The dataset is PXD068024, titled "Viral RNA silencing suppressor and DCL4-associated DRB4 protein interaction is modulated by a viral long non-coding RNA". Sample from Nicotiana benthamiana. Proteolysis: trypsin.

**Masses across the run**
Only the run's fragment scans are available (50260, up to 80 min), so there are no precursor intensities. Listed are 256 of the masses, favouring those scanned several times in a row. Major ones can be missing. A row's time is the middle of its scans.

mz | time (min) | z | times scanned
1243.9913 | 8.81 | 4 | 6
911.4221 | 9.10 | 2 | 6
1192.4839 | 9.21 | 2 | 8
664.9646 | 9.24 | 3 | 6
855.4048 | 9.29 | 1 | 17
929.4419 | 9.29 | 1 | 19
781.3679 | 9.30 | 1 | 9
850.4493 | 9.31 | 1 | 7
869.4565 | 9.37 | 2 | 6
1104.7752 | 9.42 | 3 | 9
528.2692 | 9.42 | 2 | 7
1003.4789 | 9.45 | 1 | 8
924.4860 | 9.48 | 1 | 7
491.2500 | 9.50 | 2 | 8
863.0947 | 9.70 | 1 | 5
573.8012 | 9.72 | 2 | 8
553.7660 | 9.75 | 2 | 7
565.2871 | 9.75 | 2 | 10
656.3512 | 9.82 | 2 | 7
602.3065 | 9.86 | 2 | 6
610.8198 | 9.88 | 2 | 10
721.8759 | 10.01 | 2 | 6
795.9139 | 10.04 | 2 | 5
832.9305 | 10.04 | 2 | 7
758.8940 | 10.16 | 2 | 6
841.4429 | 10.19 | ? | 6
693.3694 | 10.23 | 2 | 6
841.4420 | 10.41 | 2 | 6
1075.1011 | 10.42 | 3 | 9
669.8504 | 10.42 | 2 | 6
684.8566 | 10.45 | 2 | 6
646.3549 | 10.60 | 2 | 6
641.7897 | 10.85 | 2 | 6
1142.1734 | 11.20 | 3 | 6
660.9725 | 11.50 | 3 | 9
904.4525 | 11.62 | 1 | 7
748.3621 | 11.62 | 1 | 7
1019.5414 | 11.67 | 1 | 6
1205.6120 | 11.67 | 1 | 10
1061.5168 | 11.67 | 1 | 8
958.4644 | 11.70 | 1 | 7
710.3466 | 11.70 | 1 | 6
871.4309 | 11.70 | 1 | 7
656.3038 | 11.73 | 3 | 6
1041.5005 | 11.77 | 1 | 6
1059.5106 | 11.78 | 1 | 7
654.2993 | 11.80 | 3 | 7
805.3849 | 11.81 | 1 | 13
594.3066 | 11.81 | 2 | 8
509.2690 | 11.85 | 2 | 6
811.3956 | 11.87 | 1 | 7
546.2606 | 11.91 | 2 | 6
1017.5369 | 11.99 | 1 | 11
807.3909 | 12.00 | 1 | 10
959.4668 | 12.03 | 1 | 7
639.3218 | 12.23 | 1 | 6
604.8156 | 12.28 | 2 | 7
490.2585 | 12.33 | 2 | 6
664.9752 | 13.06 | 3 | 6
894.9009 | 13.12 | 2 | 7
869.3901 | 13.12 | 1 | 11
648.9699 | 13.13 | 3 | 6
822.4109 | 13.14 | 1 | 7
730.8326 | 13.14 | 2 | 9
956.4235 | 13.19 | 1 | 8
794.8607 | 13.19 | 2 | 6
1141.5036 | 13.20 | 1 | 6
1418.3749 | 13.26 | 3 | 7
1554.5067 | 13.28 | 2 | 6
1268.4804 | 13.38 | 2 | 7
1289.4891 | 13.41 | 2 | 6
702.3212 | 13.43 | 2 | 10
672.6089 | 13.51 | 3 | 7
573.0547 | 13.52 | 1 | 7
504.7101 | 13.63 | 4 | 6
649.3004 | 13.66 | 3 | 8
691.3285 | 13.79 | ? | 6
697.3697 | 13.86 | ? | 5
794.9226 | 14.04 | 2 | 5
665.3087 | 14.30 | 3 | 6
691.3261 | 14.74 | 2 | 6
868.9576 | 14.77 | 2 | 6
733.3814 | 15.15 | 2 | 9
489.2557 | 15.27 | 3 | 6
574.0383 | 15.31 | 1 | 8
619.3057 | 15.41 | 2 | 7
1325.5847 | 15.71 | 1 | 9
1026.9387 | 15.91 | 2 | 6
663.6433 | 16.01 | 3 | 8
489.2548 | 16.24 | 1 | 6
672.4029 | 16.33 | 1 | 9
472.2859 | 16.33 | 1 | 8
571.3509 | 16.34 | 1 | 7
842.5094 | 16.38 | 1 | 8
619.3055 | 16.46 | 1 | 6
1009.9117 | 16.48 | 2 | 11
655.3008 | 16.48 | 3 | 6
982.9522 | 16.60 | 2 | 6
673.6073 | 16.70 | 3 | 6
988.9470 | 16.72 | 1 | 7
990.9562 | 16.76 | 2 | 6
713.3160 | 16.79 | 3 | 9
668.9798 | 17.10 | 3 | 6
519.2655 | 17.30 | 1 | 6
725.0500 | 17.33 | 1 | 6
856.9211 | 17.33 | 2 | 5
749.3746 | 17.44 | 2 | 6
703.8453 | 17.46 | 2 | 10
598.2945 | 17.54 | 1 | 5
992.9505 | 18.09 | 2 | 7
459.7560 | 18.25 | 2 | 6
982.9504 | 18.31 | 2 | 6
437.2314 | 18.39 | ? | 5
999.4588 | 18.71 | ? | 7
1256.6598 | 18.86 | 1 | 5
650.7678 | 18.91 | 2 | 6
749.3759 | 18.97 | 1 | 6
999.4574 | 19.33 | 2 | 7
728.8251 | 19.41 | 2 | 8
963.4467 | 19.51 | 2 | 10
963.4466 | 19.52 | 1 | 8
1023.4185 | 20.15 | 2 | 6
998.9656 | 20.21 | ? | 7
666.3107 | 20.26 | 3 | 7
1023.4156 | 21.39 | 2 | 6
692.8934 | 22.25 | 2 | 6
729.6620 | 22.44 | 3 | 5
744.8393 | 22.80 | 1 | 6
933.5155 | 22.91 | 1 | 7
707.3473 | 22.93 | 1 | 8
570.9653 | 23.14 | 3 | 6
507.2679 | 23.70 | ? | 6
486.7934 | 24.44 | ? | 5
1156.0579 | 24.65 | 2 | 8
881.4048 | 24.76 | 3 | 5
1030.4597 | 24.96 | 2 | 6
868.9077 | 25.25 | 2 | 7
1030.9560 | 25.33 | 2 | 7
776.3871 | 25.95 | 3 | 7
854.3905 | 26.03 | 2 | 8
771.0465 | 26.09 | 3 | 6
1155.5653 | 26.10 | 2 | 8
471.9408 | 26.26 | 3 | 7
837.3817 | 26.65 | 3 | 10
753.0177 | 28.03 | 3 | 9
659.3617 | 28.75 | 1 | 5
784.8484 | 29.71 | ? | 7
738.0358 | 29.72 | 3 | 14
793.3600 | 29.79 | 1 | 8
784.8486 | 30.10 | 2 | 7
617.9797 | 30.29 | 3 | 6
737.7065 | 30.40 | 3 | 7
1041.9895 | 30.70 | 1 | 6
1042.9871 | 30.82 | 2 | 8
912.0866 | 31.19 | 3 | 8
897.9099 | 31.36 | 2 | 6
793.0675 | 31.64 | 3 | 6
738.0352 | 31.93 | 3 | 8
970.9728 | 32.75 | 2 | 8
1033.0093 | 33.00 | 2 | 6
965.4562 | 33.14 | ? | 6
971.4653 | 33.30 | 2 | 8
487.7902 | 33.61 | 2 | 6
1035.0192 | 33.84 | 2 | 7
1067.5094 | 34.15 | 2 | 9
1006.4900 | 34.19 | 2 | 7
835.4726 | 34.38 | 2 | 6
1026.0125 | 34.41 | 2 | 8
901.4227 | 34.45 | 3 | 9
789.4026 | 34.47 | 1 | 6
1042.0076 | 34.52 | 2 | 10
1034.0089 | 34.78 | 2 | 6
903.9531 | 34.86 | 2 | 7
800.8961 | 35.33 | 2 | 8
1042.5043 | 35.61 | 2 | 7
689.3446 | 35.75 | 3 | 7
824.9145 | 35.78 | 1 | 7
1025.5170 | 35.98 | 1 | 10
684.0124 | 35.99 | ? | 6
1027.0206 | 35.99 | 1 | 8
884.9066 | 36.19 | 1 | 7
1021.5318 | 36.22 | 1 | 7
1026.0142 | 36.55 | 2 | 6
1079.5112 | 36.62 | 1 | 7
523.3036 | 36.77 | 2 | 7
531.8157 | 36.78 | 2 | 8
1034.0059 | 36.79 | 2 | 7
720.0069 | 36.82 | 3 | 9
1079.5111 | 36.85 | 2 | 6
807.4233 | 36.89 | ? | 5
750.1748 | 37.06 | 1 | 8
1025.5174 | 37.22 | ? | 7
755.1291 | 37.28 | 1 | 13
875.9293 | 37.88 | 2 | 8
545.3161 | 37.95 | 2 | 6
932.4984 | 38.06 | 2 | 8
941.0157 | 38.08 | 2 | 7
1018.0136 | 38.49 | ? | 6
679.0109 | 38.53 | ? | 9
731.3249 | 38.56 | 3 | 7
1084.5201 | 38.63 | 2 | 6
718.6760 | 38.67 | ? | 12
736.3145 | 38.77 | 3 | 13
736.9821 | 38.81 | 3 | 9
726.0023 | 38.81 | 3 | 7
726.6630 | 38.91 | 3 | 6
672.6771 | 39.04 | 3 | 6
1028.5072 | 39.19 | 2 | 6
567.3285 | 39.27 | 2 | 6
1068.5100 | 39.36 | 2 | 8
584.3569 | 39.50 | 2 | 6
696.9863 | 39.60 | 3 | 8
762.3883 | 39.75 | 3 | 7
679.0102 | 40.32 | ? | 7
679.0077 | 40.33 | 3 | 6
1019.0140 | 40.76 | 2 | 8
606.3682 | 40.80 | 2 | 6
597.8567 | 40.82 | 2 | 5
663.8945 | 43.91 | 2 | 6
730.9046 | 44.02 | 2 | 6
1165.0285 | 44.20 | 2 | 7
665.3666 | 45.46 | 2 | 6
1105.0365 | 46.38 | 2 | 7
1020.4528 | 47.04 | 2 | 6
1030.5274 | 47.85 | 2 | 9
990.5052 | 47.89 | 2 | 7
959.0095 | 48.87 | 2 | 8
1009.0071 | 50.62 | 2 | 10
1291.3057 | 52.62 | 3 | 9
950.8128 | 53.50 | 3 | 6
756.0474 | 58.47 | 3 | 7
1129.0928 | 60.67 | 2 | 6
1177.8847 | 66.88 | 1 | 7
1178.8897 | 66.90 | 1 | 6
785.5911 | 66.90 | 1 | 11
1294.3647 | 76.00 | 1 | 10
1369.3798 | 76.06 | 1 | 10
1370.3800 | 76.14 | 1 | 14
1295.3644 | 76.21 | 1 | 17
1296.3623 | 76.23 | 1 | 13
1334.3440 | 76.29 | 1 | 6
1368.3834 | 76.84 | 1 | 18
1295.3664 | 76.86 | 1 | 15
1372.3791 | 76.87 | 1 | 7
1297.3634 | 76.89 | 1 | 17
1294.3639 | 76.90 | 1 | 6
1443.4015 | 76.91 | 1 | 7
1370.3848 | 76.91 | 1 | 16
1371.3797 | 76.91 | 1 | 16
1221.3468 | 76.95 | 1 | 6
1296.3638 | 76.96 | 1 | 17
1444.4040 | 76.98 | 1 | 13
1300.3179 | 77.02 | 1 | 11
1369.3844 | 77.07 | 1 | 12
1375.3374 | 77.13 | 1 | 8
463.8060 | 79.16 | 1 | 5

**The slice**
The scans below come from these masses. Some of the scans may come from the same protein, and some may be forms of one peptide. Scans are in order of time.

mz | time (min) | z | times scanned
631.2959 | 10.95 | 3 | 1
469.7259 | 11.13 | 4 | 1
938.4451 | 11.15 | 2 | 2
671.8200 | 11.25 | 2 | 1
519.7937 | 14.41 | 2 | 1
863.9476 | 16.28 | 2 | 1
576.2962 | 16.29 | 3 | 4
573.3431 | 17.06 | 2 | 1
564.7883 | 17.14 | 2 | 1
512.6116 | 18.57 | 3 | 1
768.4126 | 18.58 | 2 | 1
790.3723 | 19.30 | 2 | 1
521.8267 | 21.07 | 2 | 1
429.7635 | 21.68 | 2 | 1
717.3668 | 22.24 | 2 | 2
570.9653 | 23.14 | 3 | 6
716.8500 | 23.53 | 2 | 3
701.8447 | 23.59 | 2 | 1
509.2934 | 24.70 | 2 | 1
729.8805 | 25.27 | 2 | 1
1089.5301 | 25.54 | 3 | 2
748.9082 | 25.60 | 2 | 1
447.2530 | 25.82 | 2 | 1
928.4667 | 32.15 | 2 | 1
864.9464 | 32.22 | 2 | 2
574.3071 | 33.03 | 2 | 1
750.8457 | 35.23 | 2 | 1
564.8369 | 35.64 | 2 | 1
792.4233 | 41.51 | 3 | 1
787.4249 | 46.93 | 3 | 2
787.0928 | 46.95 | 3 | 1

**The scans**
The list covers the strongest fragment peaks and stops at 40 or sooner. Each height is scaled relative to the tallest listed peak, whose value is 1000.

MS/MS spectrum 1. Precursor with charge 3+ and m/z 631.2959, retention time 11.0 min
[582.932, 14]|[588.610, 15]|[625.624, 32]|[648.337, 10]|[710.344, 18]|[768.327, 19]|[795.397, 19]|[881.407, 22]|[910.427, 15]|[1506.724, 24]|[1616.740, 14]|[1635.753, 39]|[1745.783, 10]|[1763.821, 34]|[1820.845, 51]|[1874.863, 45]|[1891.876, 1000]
Fragment ions:
y5 648.34
y6 +F 795.40
y7 +D 910.43
y12²⁺ 710.34
y13 +S 1506.72
y14 +E 1635.75
y15 +Q 1763.82
y15³⁺ 588.61
y16 +G 1820.85
b8 768.33
b9 +I 881.41
b15 1616.74
b16 +E 1745.78
prec-NH3³⁺ 625.62
prec 1891.88
Top candidate: AGQESH(+15.99)AAITDFDRTEK - likely
Protein: 60S ribosomal protein L3-like (LOC104211808, A0A1U7UT44, Nicotiana sylvestris), if the peptide is right

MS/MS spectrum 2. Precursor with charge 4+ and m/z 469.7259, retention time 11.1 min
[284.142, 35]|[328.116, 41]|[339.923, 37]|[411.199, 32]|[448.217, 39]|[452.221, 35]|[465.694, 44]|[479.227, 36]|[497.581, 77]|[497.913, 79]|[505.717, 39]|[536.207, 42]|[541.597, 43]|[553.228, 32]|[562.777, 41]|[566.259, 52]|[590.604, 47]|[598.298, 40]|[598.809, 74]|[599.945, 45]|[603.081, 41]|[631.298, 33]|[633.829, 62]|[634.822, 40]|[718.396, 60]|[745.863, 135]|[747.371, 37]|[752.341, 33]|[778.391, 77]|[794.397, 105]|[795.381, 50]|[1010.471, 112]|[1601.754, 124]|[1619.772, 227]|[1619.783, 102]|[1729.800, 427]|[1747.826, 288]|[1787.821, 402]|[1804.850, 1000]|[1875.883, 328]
Fragment ions:
y9²⁺ 562.78
y10²⁺ +A 598.30
y11²⁺ +A 633.83
y13²⁺ +SH 745.86
y13³⁺ 497.58
y14 +E 1619.77
y15 +Q 1747.83
y16 +G 1804.85
b8 752.34
b16 1729.80
y5-NH3 631.30
y14-H2O 1601.75
y16-NH3 1787.82
prec 1875.88
y13³⁺+i 497.91
Top candidate: AGQESHAAITDFDRTEK - near certain
Protein: 60S ribosomal protein L3-like (LOC104211808, A0A1U7UT44, Nicotiana sylvestris)

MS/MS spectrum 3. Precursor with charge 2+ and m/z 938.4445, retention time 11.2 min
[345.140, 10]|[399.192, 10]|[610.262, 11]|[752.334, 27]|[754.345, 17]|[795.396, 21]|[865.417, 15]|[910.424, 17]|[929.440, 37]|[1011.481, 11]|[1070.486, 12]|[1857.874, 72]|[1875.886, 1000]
Fragment ions:
y6 795.40
y7 +D 910.42
y8 +T 1011.48
b6 610.26
b8 +AA 752.33
b9 +I 865.42
prec-H2O²⁺ 929.44
prec 1875.89
Top candidate: AGQESHAAITDFDRTEK - very likely
Protein: 60S ribosomal protein L3-like (LOC104211808, A0A1U7UT44, Nicotiana sylvestris)

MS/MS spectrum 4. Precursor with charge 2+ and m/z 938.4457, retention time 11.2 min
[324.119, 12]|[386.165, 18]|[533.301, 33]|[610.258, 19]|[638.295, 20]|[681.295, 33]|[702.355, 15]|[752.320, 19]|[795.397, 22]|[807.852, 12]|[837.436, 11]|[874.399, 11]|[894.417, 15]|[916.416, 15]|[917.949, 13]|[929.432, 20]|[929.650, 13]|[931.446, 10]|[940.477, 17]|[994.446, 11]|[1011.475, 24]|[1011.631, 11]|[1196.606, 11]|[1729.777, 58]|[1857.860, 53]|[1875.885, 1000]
Same precursor as scan 3 and at about the same time. Recurring here: that scan's b6, b8, y6 and y8.
Fragment ions:
y4 533.30
y6 +FD 795.40
y8 +TD 1011.48
y12²⁺ 702.36
y15²⁺ +QES 874.40
b4 386.17
b6 +SH 610.26
b7 +A 681.30
b8 +A 752.32
b16 1729.78
y8-NH3 994.45
y16-NH3²⁺ 894.42
prec-H2O²⁺ 929.43
prec 1875.89
Top candidate: AGQESHAAITDFDRTEK - near certain
Protein: 60S ribosomal protein L3-like (LOC104211808, A0A1U7UT44, Nicotiana sylvestris)

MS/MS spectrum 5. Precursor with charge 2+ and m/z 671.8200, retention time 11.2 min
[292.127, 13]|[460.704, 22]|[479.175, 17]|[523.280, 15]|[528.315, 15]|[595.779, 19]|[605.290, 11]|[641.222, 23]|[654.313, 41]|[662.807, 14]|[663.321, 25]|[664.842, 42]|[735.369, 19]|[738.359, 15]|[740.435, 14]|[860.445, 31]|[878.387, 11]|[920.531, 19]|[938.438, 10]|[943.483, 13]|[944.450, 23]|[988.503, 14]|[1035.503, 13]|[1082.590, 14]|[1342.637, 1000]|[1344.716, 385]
Fragment ions:
y5 738.36
y7 +EA 938.44
b2 +YQ 292.13
b5 +IEA 605.29
prec-H2O²⁺ 662.81
prec-NH3²⁺ 663.32
prec 1342.64
Top candidate: YQIEAEYDRR - very likely
Protein: Uncharacterized protein LOC104232558 isoform X1 (LOC104232558, A0A1U7X336, Nicotiana sylvestris)

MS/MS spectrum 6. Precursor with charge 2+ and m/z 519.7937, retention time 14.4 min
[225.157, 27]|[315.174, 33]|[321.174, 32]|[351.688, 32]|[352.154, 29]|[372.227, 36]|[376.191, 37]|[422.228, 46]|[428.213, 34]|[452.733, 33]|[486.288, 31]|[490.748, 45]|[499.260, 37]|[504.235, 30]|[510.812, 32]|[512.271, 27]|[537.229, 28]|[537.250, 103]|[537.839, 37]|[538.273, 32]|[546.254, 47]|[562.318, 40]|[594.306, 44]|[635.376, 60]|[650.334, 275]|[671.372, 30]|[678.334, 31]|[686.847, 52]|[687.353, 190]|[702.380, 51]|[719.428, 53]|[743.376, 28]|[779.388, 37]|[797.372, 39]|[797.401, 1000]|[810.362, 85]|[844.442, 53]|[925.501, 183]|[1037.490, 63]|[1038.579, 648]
Fragment ions:
y3 +SSK 321.17
y4 +T 422.23
y5 +D 537.25
y6 +I 650.33
y7 +F 797.40
y8 +K 925.50
y7-H2O 779.39
b2-NH3 225.16
b3-NH3 372.23
prec 1038.58
Top candidate: LKFIDTSSK - near certain
Protein: 60S ribosomal protein L3-like (LOC104211808, A0A1U7UT44, Nicotiana sylvestris)

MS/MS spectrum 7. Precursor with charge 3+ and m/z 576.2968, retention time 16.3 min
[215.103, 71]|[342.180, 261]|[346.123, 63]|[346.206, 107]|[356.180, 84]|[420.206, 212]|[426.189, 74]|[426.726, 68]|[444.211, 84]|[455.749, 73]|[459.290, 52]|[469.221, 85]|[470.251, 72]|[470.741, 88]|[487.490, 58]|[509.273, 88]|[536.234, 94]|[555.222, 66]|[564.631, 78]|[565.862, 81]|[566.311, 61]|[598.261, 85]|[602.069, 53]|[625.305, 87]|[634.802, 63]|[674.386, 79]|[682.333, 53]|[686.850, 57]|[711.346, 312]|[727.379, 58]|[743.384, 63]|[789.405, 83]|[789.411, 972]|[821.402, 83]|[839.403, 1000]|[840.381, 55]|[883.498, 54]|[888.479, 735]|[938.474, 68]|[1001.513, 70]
Fragment ions:
y3 +AQK 346.21
y4 +I 459.29
y7 +GGT 674.39
y8 +N(+0.98) 789.41
y9 +V 888.48
b4 469.22
b5 +E 598.26
b6 +I 711.35
b6²⁺ 356.18
b7 +Q 839.40
b7²⁺ 420.21
b8 +V 938.47
b12²⁺ 634.80
b7-H2O 821.40
b13-H2O²⁺ 682.33
internal-VN(+0.98) 215.10
Top candidate: AHLM(+15.99)EIQVN(+0.98)GGTIAQK - likely; or AH(+15.99)LMEIQVN(+0.98)GGTIAQK - long shot
The peaks do not settle the modification site.
Protein: 60S ribosomal protein L3-like (LOC104211808, A0A1U7UT44, Nicotiana sylvestris)

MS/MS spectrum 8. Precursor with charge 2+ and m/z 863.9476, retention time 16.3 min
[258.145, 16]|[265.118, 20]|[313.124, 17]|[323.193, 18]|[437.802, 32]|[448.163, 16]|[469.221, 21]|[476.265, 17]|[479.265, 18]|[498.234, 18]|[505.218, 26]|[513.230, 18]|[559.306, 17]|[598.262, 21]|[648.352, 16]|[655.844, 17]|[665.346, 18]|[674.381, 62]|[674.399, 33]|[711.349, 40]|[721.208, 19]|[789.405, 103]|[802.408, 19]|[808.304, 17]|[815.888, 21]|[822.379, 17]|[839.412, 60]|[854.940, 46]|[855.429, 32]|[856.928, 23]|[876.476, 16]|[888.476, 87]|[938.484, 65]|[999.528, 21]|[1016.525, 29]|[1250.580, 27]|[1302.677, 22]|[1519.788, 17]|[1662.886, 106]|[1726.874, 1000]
Fragment ions:
y7 674.38
y8 +N(+0.98) 789.41
y9 +V 888.48
y10 +Q 1016.53
b4 469.22
b5 +E 598.26
b6 +I 711.35
b7 +Q 839.41
b8 +V 938.48
y2-NH3 258.15
b7-NH3 822.38
b12-H2O 1250.58
prec-H2O²⁺ 854.94
prec-NH3²⁺ 855.43
prec 1726.87
Top candidate: AHLM(+15.99)EIQVN(+0.98)GGTIAQK - likely; or AH(+15.99)LMEIQVN(+0.98)GGTIAQK - long shot
The peaks do not settle the modification site.
Protein: 60S ribosomal protein L3-like (LOC104211808, A0A1U7UT44, Nicotiana sylvestris)

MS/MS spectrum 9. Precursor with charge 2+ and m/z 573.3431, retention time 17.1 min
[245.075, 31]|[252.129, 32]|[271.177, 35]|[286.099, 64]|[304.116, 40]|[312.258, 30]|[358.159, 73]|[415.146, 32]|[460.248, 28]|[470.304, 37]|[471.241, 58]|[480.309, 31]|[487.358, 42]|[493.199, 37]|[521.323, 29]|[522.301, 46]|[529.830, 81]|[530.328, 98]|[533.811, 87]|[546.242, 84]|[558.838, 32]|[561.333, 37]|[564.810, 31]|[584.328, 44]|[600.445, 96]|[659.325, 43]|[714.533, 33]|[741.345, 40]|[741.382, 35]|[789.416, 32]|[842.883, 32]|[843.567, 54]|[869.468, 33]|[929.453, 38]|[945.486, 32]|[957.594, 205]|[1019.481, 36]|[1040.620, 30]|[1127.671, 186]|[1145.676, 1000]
Fragment ions:
y4 487.36
y5 +L 600.45
y8 +DEI 957.59
y9²⁺ +T 529.83
b3 +STD 304.12
b5 +EI 546.24
b6 +L 659.33
y8-H2O²⁺ 470.30
y9-H2O 1040.62
y9-NH3²⁺ 521.32
b3-H2O 286.10
b4-H2O 415.15
prec 1145.68
internal-DEI 358.16
y9²⁺+i 530.33
Top candidate: STDEILLVKK - near certain
Protein: cyclin-dependent kinase (LOC104248916, A0A1U7YKC6, Nicotiana sylvestris)

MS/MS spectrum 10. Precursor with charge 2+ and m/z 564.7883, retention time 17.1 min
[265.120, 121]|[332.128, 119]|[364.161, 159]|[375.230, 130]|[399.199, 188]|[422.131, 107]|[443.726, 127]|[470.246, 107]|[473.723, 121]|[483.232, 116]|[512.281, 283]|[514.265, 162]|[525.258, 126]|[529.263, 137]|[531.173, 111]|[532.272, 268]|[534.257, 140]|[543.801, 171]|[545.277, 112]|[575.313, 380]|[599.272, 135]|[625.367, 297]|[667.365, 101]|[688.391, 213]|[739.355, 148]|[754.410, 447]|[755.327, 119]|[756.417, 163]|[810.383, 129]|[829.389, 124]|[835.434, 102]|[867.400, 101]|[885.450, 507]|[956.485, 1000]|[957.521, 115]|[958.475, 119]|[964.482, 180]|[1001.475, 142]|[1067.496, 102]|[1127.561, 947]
Fragment ions:
y3 +HDK 399.20
y4 +L 512.28
y5 +L 625.37
y6 +E 754.41
y7 +M 885.45
y8 +A 956.49
internal-AME 332.13
Top candidate: ATAMELLHDK - near certain
Protein: cyclin-dependent kinase (LOC104248916, A0A1U7YKC6, Nicotiana sylvestris)

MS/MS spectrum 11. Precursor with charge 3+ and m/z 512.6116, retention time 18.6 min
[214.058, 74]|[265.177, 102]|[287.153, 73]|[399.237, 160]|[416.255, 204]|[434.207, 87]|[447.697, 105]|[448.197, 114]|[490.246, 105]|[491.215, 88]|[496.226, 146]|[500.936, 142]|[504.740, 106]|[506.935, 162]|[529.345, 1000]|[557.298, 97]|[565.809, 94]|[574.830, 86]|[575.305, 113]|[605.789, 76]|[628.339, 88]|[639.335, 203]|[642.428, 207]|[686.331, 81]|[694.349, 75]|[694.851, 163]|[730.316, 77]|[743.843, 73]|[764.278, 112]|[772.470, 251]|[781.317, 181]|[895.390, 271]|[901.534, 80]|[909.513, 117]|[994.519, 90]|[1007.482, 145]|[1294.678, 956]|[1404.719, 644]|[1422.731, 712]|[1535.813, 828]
Fragment ions:
y3 +QLR 416.26
y4 +I 529.35
y4²⁺ 265.18
y5 +I 642.43
y10 1294.68
y11 +Q 1422.73
b7²⁺ 447.70
b8 +I 1007.48
y3-NH3 399.24
y10-NH3²⁺ 639.34
y11-H2O 1404.72
b4-H2O 490.25
prec-NH3³⁺ 506.94
prec 1535.81
b7²⁺+i 448.20
Top candidate: IQEHEQEIIQLR - very likely
Protein: Uncharacterized protein LOC104232558 isoform X1 (LOC104232558, A0A1U7X336, Nicotiana sylvestris)

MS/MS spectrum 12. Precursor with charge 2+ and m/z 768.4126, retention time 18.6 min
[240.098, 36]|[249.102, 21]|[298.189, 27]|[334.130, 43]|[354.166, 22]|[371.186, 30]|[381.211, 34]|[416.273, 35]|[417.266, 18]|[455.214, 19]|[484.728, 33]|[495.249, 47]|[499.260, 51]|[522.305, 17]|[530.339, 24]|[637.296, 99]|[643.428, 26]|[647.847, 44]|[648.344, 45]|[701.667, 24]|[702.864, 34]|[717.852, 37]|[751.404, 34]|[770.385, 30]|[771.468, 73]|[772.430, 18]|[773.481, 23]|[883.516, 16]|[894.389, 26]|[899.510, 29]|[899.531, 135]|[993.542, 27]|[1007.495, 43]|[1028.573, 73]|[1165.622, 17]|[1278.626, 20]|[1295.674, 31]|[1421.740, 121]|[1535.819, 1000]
Fragment ions:
y6 771.47
y7 +Q 899.53
y8 +E 1028.57
y9 +H 1165.62
y10²⁺ +E 647.85
b3 +IQE 371.19
b5 +HE 637.30
b7 +QE 894.39
b8 +I 1007.50
y11-H2O²⁺ 702.86
b3-NH3 354.17
prec 1535.82
y10²⁺+i 648.34
Top candidate: IQEHEQEIIQLR - near certain
Protein: Uncharacterized protein LOC104232558 isoform X1 (LOC104232558, A0A1U7X336, Nicotiana sylvestris)

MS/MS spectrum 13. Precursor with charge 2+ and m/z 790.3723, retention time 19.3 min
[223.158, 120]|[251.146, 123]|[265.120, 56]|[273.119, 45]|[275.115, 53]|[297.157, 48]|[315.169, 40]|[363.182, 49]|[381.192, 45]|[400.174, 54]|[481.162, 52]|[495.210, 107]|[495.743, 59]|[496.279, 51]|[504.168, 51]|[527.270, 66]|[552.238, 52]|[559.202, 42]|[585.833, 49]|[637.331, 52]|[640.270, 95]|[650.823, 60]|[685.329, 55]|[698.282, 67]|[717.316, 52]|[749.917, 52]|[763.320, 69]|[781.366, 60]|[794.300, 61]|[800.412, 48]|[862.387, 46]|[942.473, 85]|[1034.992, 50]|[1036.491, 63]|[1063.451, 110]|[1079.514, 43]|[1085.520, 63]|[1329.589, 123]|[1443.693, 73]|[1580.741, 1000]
Fragment ions:
y10 1085.52
y12 +ED 1329.59
b2 +HL 251.15
b5 +EDG 552.24
b9 1063.45
b13²⁺ 717.32
prec-H2O²⁺ 781.37
Top candidate: HLEDGSFNYIEGAK - very likely
Protein: Uncharacterized protein LOC104232558 isoform X1 (LOC104232558, A0A1U7X336, Nicotiana sylvestris)

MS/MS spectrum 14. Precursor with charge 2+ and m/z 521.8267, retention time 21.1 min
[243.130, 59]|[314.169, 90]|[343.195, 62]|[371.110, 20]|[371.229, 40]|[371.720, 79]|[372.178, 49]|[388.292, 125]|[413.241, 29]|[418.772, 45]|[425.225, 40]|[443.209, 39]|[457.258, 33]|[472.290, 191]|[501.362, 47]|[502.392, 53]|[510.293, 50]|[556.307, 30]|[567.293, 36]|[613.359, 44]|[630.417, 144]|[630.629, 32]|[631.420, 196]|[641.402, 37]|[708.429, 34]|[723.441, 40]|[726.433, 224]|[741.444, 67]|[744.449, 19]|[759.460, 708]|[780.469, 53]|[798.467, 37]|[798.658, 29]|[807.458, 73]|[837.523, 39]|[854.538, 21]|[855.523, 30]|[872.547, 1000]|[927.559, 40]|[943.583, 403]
Fragment ions:
y3 +KLK 388.29
y5 +EI 630.42
y6 +E 759.46
y7 +L 872.55
y8 +A 943.58
y8²⁺ 472.29
b4 413.24
y6-H2O 741.44
y6-H2O²⁺ 371.23
y6-NH3²⁺ 371.72
y7-H2O 854.54
y7-NH3 855.52
internal-ALE 314.17
internal-LEE 372.18
Top candidate: VALEEIKLK - near certain
Protein: 60S ribosomal protein L3-like (LOC104211808, A0A1U7UT44, Nicotiana sylvestris)

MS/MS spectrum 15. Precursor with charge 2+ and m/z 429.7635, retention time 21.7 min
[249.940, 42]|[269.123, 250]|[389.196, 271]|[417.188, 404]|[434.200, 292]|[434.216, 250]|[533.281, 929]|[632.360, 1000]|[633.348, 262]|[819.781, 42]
Fragment ions:
y3 +MQR 434.22
y4 +V 533.28
y5 +V 632.36
y3-NH3 417.19
Top candidate: LLVVMQR - near certain
Protein: 5'-nucleotidase domain-containing protein 4 isoform X1 (LOC104219792, A0A1U7VLG3, Nicotiana sylvestris)

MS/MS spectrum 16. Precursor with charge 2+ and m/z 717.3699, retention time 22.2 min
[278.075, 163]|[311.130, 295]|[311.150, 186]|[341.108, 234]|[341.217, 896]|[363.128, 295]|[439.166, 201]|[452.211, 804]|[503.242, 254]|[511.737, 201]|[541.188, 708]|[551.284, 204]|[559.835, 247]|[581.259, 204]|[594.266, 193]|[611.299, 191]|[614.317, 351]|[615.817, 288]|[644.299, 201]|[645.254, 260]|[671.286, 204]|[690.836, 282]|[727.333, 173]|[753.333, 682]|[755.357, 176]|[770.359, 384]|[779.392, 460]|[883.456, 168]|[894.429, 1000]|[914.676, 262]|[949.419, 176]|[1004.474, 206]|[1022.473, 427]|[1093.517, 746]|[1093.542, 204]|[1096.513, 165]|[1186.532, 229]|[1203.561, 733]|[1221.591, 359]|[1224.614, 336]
Fragment ions:
y4 452.21
y5 +V 551.28
y7 +DL 779.39
y8 +D 894.43
y9 +Q 1022.47
y9²⁺ 511.74
y10 +A 1093.52
y11 +Q 1221.59
y11²⁺ 611.30
b3 +VLQ 341.22
b7 770.36
b8 +L 883.46
y9-H2O 1004.47
y11-H2O 1203.56
b7-NH3 753.33
Top candidate: VLQAQDDLVSSMK - near certain
Protein: a variant or close relative of V-type proton ATPase subunit E-like (LOC104223122, A0A1U7WEY3, Nicotiana sylvestris)

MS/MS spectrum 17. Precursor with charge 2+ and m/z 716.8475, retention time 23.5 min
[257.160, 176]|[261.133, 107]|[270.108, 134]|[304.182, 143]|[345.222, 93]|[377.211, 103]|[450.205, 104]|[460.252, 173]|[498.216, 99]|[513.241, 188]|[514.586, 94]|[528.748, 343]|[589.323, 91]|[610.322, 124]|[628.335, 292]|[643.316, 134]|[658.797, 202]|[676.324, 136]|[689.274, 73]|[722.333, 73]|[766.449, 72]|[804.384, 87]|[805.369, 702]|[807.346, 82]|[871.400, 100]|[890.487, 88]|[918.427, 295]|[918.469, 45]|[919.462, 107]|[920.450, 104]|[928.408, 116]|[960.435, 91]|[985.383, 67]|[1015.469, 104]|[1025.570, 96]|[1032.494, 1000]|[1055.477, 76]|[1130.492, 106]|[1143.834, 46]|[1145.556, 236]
Fragment ions:
y3 +LGR 345.22
y4 +D 460.25
y6 +TD 676.32
y7 +E 805.37
y8 +L 918.47
y9 +N 1032.49
b6 628.34
y9-NH3 1015.47
b3-H2O 270.11
b5-NH3 498.22
b6-H2O 610.32
Top candidate: DTAINLETDDLGR - near certain
Protein: Uncharacterized protein LOC104232558 isoform X1 (LOC104232558, A0A1U7X336, Nicotiana sylvestris)

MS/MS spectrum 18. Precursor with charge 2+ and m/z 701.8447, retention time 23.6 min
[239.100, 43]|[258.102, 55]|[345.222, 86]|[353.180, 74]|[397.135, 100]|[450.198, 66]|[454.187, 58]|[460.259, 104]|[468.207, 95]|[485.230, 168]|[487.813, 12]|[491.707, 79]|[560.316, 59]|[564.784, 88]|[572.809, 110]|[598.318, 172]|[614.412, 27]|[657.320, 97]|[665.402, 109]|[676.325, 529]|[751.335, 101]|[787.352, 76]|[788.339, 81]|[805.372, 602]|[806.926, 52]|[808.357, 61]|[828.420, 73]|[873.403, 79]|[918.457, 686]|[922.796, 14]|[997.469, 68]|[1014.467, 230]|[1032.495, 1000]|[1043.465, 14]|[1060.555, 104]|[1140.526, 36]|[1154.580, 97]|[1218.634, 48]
Fragment ions:
y3 +LGR 345.22
y4 +D 460.26
y6 +TD 676.33
y7 +E 805.37
y8 +L 918.46
y9 +N 1032.50
b5 485.23
b6 +L 598.32
b8 +ET 828.42
y7-H2O 787.35
y7-NH3 788.34
y9-H2O 1014.47
y10-NH3²⁺ 564.78
b4-H2O 353.18
b5-NH3 468.21
Top candidate: DAAINLETDDLGR - near certain
Protein: a variant or close relative of Uncharacterized protein LOC104232558 isoform X1 (LOC104232558, A0A1U7X336, Nicotiana sylvestris)

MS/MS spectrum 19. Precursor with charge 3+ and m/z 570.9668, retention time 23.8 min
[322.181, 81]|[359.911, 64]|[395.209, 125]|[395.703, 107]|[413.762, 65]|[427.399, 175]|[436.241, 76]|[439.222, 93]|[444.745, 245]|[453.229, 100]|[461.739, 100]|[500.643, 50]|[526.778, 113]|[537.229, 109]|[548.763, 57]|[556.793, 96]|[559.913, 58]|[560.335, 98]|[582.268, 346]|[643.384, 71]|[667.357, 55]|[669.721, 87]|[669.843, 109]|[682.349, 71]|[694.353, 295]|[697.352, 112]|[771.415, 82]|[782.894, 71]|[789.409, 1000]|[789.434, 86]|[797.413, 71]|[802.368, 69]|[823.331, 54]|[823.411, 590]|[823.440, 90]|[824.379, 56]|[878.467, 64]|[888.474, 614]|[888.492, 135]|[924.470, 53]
Fragment ions:
y5 560.34
y8 +N(+0.98)GG 789.41
y8²⁺ 395.21
y9 +V 888.47
y9²⁺ 444.75
b3 +AHL 322.18
b4 +M 453.23
b5 +E 582.27
b7 +IQ 823.41
b8²⁺ +V 461.74
b15²⁺ 782.89
y11-NH3²⁺ 556.79
Top candidate: AHLMEIQVN(+0.98)GGTIAQK - likely
Protein: 60S ribosomal protein L3-like (LOC104211808, A0A1U7UT44, Nicotiana sylvestris), if the peptide is right

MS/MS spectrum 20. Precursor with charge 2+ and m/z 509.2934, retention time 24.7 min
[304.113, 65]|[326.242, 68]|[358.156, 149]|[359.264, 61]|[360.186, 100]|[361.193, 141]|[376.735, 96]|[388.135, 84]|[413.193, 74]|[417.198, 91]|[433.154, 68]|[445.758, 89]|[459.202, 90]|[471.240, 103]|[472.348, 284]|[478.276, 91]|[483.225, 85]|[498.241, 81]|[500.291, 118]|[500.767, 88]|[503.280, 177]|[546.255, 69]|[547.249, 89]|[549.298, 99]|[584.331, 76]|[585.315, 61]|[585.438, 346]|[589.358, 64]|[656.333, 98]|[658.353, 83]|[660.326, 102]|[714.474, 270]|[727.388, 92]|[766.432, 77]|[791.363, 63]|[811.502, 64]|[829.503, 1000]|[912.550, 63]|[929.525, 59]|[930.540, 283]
Relative to scan 9, this peptide measures about 128.10 Da lighter. Shared peaks include scan 9's b3. Moved by the same mass: scan 9's y4 to 359.26 (y3 here), y5 to 472.35 (y4 here), y8 to 829.50 (y7 here).
Fragment ions:
y3 +LVK 359.26
y4 +L 472.35
y5 +I 585.44
y6 +E 714.47
y7 +D 829.50
y8 +T 930.54
b3 +STD 304.11
b4 +E 433.15
prec-H2O²⁺ 500.29
internal-LLV 326.24
internal-DEIL 471.24
Top candidate: STDEILLVK - near certain
Protein: cyclin-dependent kinase (LOC104248916, A0A1U7YKC6, Nicotiana sylvestris)

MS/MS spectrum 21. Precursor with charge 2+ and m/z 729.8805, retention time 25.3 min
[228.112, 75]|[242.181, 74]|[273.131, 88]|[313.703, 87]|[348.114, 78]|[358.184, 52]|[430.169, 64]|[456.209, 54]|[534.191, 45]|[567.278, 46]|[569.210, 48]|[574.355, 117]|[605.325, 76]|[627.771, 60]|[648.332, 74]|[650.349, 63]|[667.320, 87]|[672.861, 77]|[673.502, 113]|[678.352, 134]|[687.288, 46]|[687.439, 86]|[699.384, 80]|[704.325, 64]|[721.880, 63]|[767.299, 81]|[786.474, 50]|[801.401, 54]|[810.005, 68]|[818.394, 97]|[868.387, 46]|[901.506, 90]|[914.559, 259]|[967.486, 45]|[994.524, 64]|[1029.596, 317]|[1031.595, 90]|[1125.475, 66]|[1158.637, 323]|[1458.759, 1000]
Fragment ions:
y5 574.36
y6 +L 687.44
y9 +GLG 914.56
y10 +N(+0.98) 1029.60
y11 +E 1158.64
y12²⁺ +W 672.86
b3 +NWE 430.17
b8-NH3 868.39
a2 273.13
prec 1458.76
Top candidate: NWEN(+0.98)GLGLGEIKK - near certain
Protein: cyclin-dependent kinase (LOC104248916, A0A1U7YKC6, Nicotiana sylvestris)

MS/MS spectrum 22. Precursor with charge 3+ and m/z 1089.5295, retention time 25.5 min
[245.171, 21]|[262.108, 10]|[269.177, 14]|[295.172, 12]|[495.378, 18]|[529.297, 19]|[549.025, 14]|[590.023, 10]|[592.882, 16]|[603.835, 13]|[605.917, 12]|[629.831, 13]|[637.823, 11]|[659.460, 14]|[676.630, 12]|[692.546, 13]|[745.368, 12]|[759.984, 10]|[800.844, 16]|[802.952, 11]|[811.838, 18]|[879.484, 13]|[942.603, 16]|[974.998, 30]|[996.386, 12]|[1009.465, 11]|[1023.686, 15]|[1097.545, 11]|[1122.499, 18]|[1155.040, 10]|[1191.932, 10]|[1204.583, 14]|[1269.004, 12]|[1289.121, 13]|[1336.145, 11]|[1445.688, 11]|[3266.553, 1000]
Fragment ions:
y5 529.30
y7 +DT 745.37
b19²⁺ 975.00
prec 3266.55
Top candidate: APNLSNVISKPEPSTVAQDDEDVDDTGVEPK - toss-up
Protein: Alpha chain of nascent polypeptide associated complex (NbNACa1, A2PYH3, Nicotiana benthamiana), if the peptide is right

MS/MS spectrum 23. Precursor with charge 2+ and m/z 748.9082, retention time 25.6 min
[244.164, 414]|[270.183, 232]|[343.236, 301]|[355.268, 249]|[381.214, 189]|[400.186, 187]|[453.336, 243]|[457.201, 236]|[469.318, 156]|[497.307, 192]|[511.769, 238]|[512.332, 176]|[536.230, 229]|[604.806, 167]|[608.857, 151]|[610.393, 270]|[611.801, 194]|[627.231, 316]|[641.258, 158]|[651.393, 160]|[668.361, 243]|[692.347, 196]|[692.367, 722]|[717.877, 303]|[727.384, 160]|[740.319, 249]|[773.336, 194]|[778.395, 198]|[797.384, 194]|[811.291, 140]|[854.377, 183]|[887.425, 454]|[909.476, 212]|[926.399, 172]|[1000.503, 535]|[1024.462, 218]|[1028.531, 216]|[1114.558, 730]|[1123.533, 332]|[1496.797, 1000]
Fragment ions:
y2 +PK 244.16
y3 +V 343.24
y8 887.43
y9 +L 1000.50
y10 +N 1114.56
y13²⁺ +VGL 692.37
b3 +LVG 270.18
b5 +LN 497.31
b6 +L 610.39
b9-NH3 909.48
a5 469.32
Top candidate: LVGLNLNDSNNVPK - near certain
Protein: Uncharacterized protein LOC104232558 isoform X1 (LOC104232558, A0A1U7X336, Nicotiana sylvestris)

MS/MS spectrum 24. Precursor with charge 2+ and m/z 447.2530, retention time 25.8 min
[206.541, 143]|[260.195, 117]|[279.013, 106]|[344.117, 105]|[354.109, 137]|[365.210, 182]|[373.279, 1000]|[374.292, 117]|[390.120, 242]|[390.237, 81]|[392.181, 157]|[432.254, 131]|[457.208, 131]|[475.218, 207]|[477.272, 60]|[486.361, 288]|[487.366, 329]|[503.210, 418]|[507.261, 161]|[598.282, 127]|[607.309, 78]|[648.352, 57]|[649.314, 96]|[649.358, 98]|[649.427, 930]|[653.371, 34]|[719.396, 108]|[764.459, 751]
Fragment ions:
y2 +IK 260.20
y3 +L 373.28
y4 +L 486.36
y5 +Y 649.43
y6 +D 764.46
b3-H2O 390.12
b4-H2O 503.21
internal-YLL 390.24
internal-DYL 392.18
Top candidate: EDYLLIK - near certain
Protein: 60S ribosomal protein L3-like (LOC104211808, A0A1U7UT44, Nicotiana sylvestris)

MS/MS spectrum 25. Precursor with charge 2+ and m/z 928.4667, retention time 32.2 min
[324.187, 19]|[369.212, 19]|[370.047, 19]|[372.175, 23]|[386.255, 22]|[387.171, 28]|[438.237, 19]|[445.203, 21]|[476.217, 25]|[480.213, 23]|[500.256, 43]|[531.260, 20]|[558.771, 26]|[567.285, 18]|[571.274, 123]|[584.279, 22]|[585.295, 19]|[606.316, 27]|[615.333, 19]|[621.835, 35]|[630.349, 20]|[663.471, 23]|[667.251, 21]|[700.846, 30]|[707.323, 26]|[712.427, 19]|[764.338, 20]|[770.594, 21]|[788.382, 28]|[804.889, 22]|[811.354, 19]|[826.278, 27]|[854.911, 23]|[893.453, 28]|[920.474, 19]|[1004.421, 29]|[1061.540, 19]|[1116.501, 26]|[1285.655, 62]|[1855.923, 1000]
Fragment ions:
y11 1285.66
y12²⁺ +D 700.85
b4 369.21
b6 +SD 571.27
b5-H2O 438.24
prec 1855.92
Top candidate: APLSSDPQTTTAWDPLR - toss-up
Protein: Uncharacterized protein LOC104232558 isoform X1 (LOC104232558, A0A1U7X336, Nicotiana sylvestris), if the peptide is right

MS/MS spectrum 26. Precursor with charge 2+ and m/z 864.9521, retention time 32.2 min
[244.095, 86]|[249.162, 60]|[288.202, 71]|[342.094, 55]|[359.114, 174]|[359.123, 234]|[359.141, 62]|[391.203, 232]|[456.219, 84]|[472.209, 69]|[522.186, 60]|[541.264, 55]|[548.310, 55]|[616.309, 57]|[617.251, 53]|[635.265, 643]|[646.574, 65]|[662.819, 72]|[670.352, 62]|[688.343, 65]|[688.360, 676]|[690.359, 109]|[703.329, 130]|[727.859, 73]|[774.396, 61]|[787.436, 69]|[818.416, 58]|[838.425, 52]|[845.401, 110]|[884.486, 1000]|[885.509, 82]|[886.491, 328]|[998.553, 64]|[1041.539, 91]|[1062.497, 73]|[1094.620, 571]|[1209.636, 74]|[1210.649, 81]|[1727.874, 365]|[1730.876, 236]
Fragment ions:
y2 +LR 288.20
y6 688.36
y7 +V 787.44
y8 +P 884.49
y10 +PL 1094.62
y11 +D 1209.64
b3 +YLN 391.20
b5 +ED 635.27
b7 +PL 845.40
b9 +PV 1041.54
y6-H2O 670.35
y14-H2O²⁺ 774.40
b5-H2O 617.25
a2 249.16
y11+i 1210.65
Top candidate: YLNEDPLPVPSSELR - very likely
Protein: cyclin-dependent kinase (LOC104248916, A0A1U7YKC6, Nicotiana sylvestris)

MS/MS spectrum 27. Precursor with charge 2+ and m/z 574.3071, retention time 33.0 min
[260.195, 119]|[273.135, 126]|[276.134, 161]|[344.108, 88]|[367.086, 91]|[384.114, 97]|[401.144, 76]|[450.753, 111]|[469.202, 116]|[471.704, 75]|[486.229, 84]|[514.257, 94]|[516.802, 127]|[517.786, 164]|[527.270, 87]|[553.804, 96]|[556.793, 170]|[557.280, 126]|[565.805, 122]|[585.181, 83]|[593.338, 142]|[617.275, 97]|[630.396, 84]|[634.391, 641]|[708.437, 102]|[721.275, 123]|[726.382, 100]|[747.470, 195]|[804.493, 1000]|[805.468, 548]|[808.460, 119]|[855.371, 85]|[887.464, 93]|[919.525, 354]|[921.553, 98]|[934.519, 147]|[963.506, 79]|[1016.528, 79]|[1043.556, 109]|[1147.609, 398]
Fragment ions:
y2 +LK 260.20
y5 +FQV 634.39
y6 +L 747.47
y7 +G 804.49
y8 +D 919.53
b4 401.14
y9-NH3 1016.53
b4-NH3 384.11
prec-NH3²⁺ 565.81
prec 1147.61
Top candidate: NNDGLFQVLK - near certain
Protein: Uncharacterized protein LOC104232558 isoform X1 (LOC104232558, A0A1U7X336, Nicotiana sylvestris)

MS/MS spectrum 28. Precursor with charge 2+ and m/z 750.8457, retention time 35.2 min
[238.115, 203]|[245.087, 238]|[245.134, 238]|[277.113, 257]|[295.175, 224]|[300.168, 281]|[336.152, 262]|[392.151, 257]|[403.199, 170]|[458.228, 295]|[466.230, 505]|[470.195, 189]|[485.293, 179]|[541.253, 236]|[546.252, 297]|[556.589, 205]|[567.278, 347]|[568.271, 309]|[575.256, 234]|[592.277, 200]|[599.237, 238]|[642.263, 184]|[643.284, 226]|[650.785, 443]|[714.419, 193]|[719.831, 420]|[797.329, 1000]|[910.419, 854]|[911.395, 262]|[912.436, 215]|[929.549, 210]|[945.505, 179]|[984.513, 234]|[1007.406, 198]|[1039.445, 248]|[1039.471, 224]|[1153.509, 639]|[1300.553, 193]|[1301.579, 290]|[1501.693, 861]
Fragment ions:
y4 466.23
y5 +T 567.28
y7 +DD 797.33
y8 +L 910.42
y9 +E 1039.45
y10 +N 1153.51
y11 +F 1300.55
y11²⁺ 650.79
y11-NH3²⁺ 642.26
Top candidate: SIFNELDDTGDFK - near certain
Protein: Two pore calcium channel protein 1B (TPC1B, Q75VR0, Nicotiana tabacum)

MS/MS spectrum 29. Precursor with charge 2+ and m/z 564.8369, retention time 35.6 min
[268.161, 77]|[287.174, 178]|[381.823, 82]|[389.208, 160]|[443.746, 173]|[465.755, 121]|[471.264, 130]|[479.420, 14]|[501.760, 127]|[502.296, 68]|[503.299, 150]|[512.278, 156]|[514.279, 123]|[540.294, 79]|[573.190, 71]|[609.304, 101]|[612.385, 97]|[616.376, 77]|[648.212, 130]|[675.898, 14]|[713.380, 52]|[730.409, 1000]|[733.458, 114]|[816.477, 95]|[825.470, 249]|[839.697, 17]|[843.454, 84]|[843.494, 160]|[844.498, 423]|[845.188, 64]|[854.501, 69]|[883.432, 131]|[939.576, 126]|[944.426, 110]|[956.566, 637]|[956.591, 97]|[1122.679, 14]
Fragment ions:
y3 +NQK 389.21
y4 +I 502.30
y6 +DL 730.41
y7 +I 843.49
y8 +L 956.57
b5 514.28
b8 +LIN 854.50
y6-NH3 713.38
y7-H2O 825.47
b3-H2O 268.16
Top candidate: ATLIDLINQK - near certain
Protein: 5'-nucleotidase domain-containing protein 4 isoform X1 (LOC104219792, A0A1U7VLG3, Nicotiana sylvestris)

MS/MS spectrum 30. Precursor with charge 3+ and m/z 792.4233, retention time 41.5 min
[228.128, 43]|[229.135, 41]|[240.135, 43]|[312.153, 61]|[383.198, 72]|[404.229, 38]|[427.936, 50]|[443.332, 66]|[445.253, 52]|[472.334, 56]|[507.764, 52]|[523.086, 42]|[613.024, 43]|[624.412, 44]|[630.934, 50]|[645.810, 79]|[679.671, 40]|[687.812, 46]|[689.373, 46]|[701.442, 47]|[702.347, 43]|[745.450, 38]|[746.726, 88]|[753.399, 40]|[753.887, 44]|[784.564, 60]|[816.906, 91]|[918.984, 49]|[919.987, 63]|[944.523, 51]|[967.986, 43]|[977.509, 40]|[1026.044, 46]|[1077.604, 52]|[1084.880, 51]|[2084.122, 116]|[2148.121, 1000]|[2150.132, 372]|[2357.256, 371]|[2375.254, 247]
Fragment ions:
y7 745.45
y12²⁺ 689.37
y13²⁺ +Q 753.40
y16²⁺ +AIF 918.98
y18²⁺ +VD 1026.04
y19 +P 2148.12
y17-NH3²⁺ 967.99
y19-CH4SO 2084.12
b17-H2O²⁺ 977.51
prec 2375.25
internal-FQK 404.23
Top candidate: QVPVDAIFQKDEM(+15.99)IDIIGVTK - very likely
Protein: 60S ribosomal protein L3-like (LOC104211808, A0A1U7UT44, Nicotiana sylvestris)

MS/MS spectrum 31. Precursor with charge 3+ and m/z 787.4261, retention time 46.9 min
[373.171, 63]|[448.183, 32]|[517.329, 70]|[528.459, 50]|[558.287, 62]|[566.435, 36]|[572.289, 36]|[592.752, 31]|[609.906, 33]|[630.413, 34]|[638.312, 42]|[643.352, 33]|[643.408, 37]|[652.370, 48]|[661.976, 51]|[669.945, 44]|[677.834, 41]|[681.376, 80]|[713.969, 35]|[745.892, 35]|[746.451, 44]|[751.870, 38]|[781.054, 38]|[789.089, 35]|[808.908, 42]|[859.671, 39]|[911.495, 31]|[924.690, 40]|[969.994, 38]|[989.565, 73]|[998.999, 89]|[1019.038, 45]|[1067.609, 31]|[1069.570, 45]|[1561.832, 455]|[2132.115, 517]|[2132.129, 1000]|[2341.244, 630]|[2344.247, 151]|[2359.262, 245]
Fragment ions:
y5 517.33
y6 +I 630.41
y9 +MID 989.57
y12²⁺ +KDE 681.38
y13²⁺ +Q(+0.98) 745.89
y16²⁺ +AIF 911.50
b13²⁺ 751.87
b12-NH3²⁺ 677.83
b17-H2O²⁺ 969.99
b18-NH3²⁺ 999.00
Top candidate: QVPVDAIFQ(+0.98)KDEMIDIIGVTK - toss-up; or QVPVDAIFQKDEMIDIIGVTK picked at isotope +1 - long shot
The extra dalton could be deamidation or an isotope peak.
Protein: 60S ribosomal protein L3-like (LOC104211808, A0A1U7UT44, Nicotiana sylvestris), if the peptide is right

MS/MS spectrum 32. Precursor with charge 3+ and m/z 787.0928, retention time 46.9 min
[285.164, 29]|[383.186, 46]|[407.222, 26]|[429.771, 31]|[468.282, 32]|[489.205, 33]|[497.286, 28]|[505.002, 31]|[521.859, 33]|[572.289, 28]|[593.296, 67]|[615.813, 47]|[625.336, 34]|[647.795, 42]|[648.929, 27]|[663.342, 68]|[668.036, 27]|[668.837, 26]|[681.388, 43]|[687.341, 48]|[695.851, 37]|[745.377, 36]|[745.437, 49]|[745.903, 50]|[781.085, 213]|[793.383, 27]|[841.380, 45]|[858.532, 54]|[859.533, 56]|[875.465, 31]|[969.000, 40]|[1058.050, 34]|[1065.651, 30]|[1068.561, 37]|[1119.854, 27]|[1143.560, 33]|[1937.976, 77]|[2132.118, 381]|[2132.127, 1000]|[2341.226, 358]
Fragment ions:
y7 745.44
y8 +I 858.53
y8²⁺ 429.77
y15²⁺ 875.47
y19 2132.13
y19-NH3²⁺ 1058.05
b4-NH3 407.22
b6-NH3 593.30
b17-H2O 1937.98
prec-H2O³⁺ 781.09
y8+i 859.53
Top candidate: QVPVDAIFQKDEMIDIIGVTK - toss-up
Protein: 60S ribosomal protein L3-like (LOC104211808, A0A1U7UT44, Nicotiana sylvestris), if the peptide is right

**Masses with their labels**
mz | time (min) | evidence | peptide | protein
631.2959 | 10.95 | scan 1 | AGQESH(+15.99)AAITDFDRTEK (uncertain) | 60S ribosomal protein L3-like (A0A1U7UT44), if the peptide is right
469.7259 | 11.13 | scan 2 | AGQESHAAITDFDRTEK | 60S ribosomal protein L3-like (A0A1U7UT44)
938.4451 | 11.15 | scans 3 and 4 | AGQESHAAITDFDRTEK | 60S ribosomal protein L3-like (A0A1U7UT44)
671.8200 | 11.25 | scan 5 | YQIEAEYDRR | Uncharacterized protein LOC104232558 isoform X1 (A0A1U7X336)
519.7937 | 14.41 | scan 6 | LKFIDTSSK | 60S ribosomal protein L3-like (A0A1U7UT44)
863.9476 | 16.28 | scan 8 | AHLM(+15.99)EIQVN(+0.98)GGTIAQK (site uncertain) | 60S ribosomal protein L3-like (A0A1U7UT44)
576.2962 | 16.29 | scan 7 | AHLM(+15.99)EIQVN(+0.98)GGTIAQK (site uncertain) | 60S ribosomal protein L3-like (A0A1U7UT44)
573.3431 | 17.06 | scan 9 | STDEILLVKK | cyclin-dependent kinase (A0A1U7YKC6)
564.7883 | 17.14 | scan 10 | ATAMELLHDK | cyclin-dependent kinase (A0A1U7YKC6)
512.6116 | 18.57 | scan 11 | IQEHEQEIIQLR | Uncharacterized protein LOC104232558 isoform X1 (A0A1U7X336)
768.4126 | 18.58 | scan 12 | IQEHEQEIIQLR | Uncharacterized protein LOC104232558 isoform X1 (A0A1U7X336)
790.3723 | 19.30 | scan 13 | HLEDGSFNYIEGAK | Uncharacterized protein LOC104232558 isoform X1 (A0A1U7X336)
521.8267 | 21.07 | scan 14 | VALEEIKLK | 60S ribosomal protein L3-like (A0A1U7UT44)
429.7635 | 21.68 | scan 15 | LLVVMQR | 5'-nucleotidase domain-containing protein 4 isoform X1 (A0A1U7VLG3)
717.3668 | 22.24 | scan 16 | VLQAQDDLVSSMK | a variant or close relative of V-type proton ATPase subunit E-like (A0A1U7WEY3)
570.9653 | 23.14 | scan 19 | AHLMEIQVN(+0.98)GGTIAQK (uncertain) | 60S ribosomal protein L3-like (A0A1U7UT44), if the peptide is right
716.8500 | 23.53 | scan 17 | DTAINLETDDLGR | Uncharacterized protein LOC104232558 isoform X1 (A0A1U7X336)
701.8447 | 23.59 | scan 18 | DAAINLETDDLGR | a variant or close relative of Uncharacterized protein LOC104232558 isoform X1 (A0A1U7X336)
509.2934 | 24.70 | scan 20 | STDEILLVK | cyclin-dependent kinase (A0A1U7YKC6)
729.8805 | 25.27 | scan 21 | NWEN(+0.98)GLGLGEIKK | cyclin-dependent kinase (A0A1U7YKC6)
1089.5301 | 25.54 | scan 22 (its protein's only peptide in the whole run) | APNLSNVISKPEPSTVAQDDEDVDDTGVEPK (uncertain) | NbNACa1, if the peptide is right (rests on one peptide)
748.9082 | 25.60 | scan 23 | LVGLNLNDSNNVPK | Uncharacterized protein LOC104232558 isoform X1 (A0A1U7X336)
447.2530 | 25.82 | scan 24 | EDYLLIK | 60S ribosomal protein L3-like (A0A1U7UT44)
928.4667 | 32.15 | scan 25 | APLSSDPQTTTAWDPLR (uncertain) | Uncharacterized protein LOC104232558 isoform X1 (A0A1U7X336), if the peptide is right
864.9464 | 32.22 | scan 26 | YLNEDPLPVPSSELR | cyclin-dependent kinase (A0A1U7YKC6)
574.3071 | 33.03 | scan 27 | NNDGLFQVLK | Uncharacterized protein LOC104232558 isoform X1 (A0A1U7X336)
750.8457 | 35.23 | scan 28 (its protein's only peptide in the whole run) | SIFNELDDTGDFK | TPC1B (rests on one peptide)
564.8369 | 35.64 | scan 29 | ATLIDLINQK | 5'-nucleotidase domain-containing protein 4 isoform X1 (A0A1U7VLG3)
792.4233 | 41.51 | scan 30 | QVPVDAIFQKDEM(+15.99)IDIIGVTK | 60S ribosomal protein L3-like (A0A1U7UT44)
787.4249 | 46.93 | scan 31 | QVPVDAIFQ(+0.98)KDEMIDIIGVTK (only a guess) | 60S ribosomal protein L3-like (A0A1U7UT44), if the peptide is right
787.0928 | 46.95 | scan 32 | QVPVDAIFQKDEMIDIIGVTK (uncertain) | 60S ribosomal protein L3-like (A0A1U7UT44), if the peptide is right

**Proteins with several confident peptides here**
- Scans 2, 3, 4, 6, 7, 8, 14, 24 and 30: 6 peptides of 60S ribosomal protein L3-like (LOC104211808, A0A1U7UT44, Nicotiana sylvestris). These scans cover residues 179-194, 205-225, 291-307, 323-329 and 353-368 of its 389 residues. Scans 1, 19, 31 and 32 may belong here too.
- Scans 5, 11, 12, 13, 17, 18, 23 and 27: 7 peptides of Uncharacterized protein LOC104232558 isoform X1 (LOC104232558, A0A1U7X336, Nicotiana sylvestris) or of its close relatives. Scan 25 may belong here too.
- Scans 9, 10, 20, 21 and 26: 5 peptides of cyclin-dependent kinase (LOC104248916, A0A1U7YKC6, Nicotiana sylvestris). These scans cover residues 108-120, 382-391 and 401-425 of its 473 residues.
- Scans 15 and 29: 2 peptides of 5'-nucleotidase domain-containing protein 4 isoform X1 (LOC104219792, A0A1U7VLG3, Nicotiana sylvestris). These scans cover residues 486-495 and 538-544 of its 626 residues.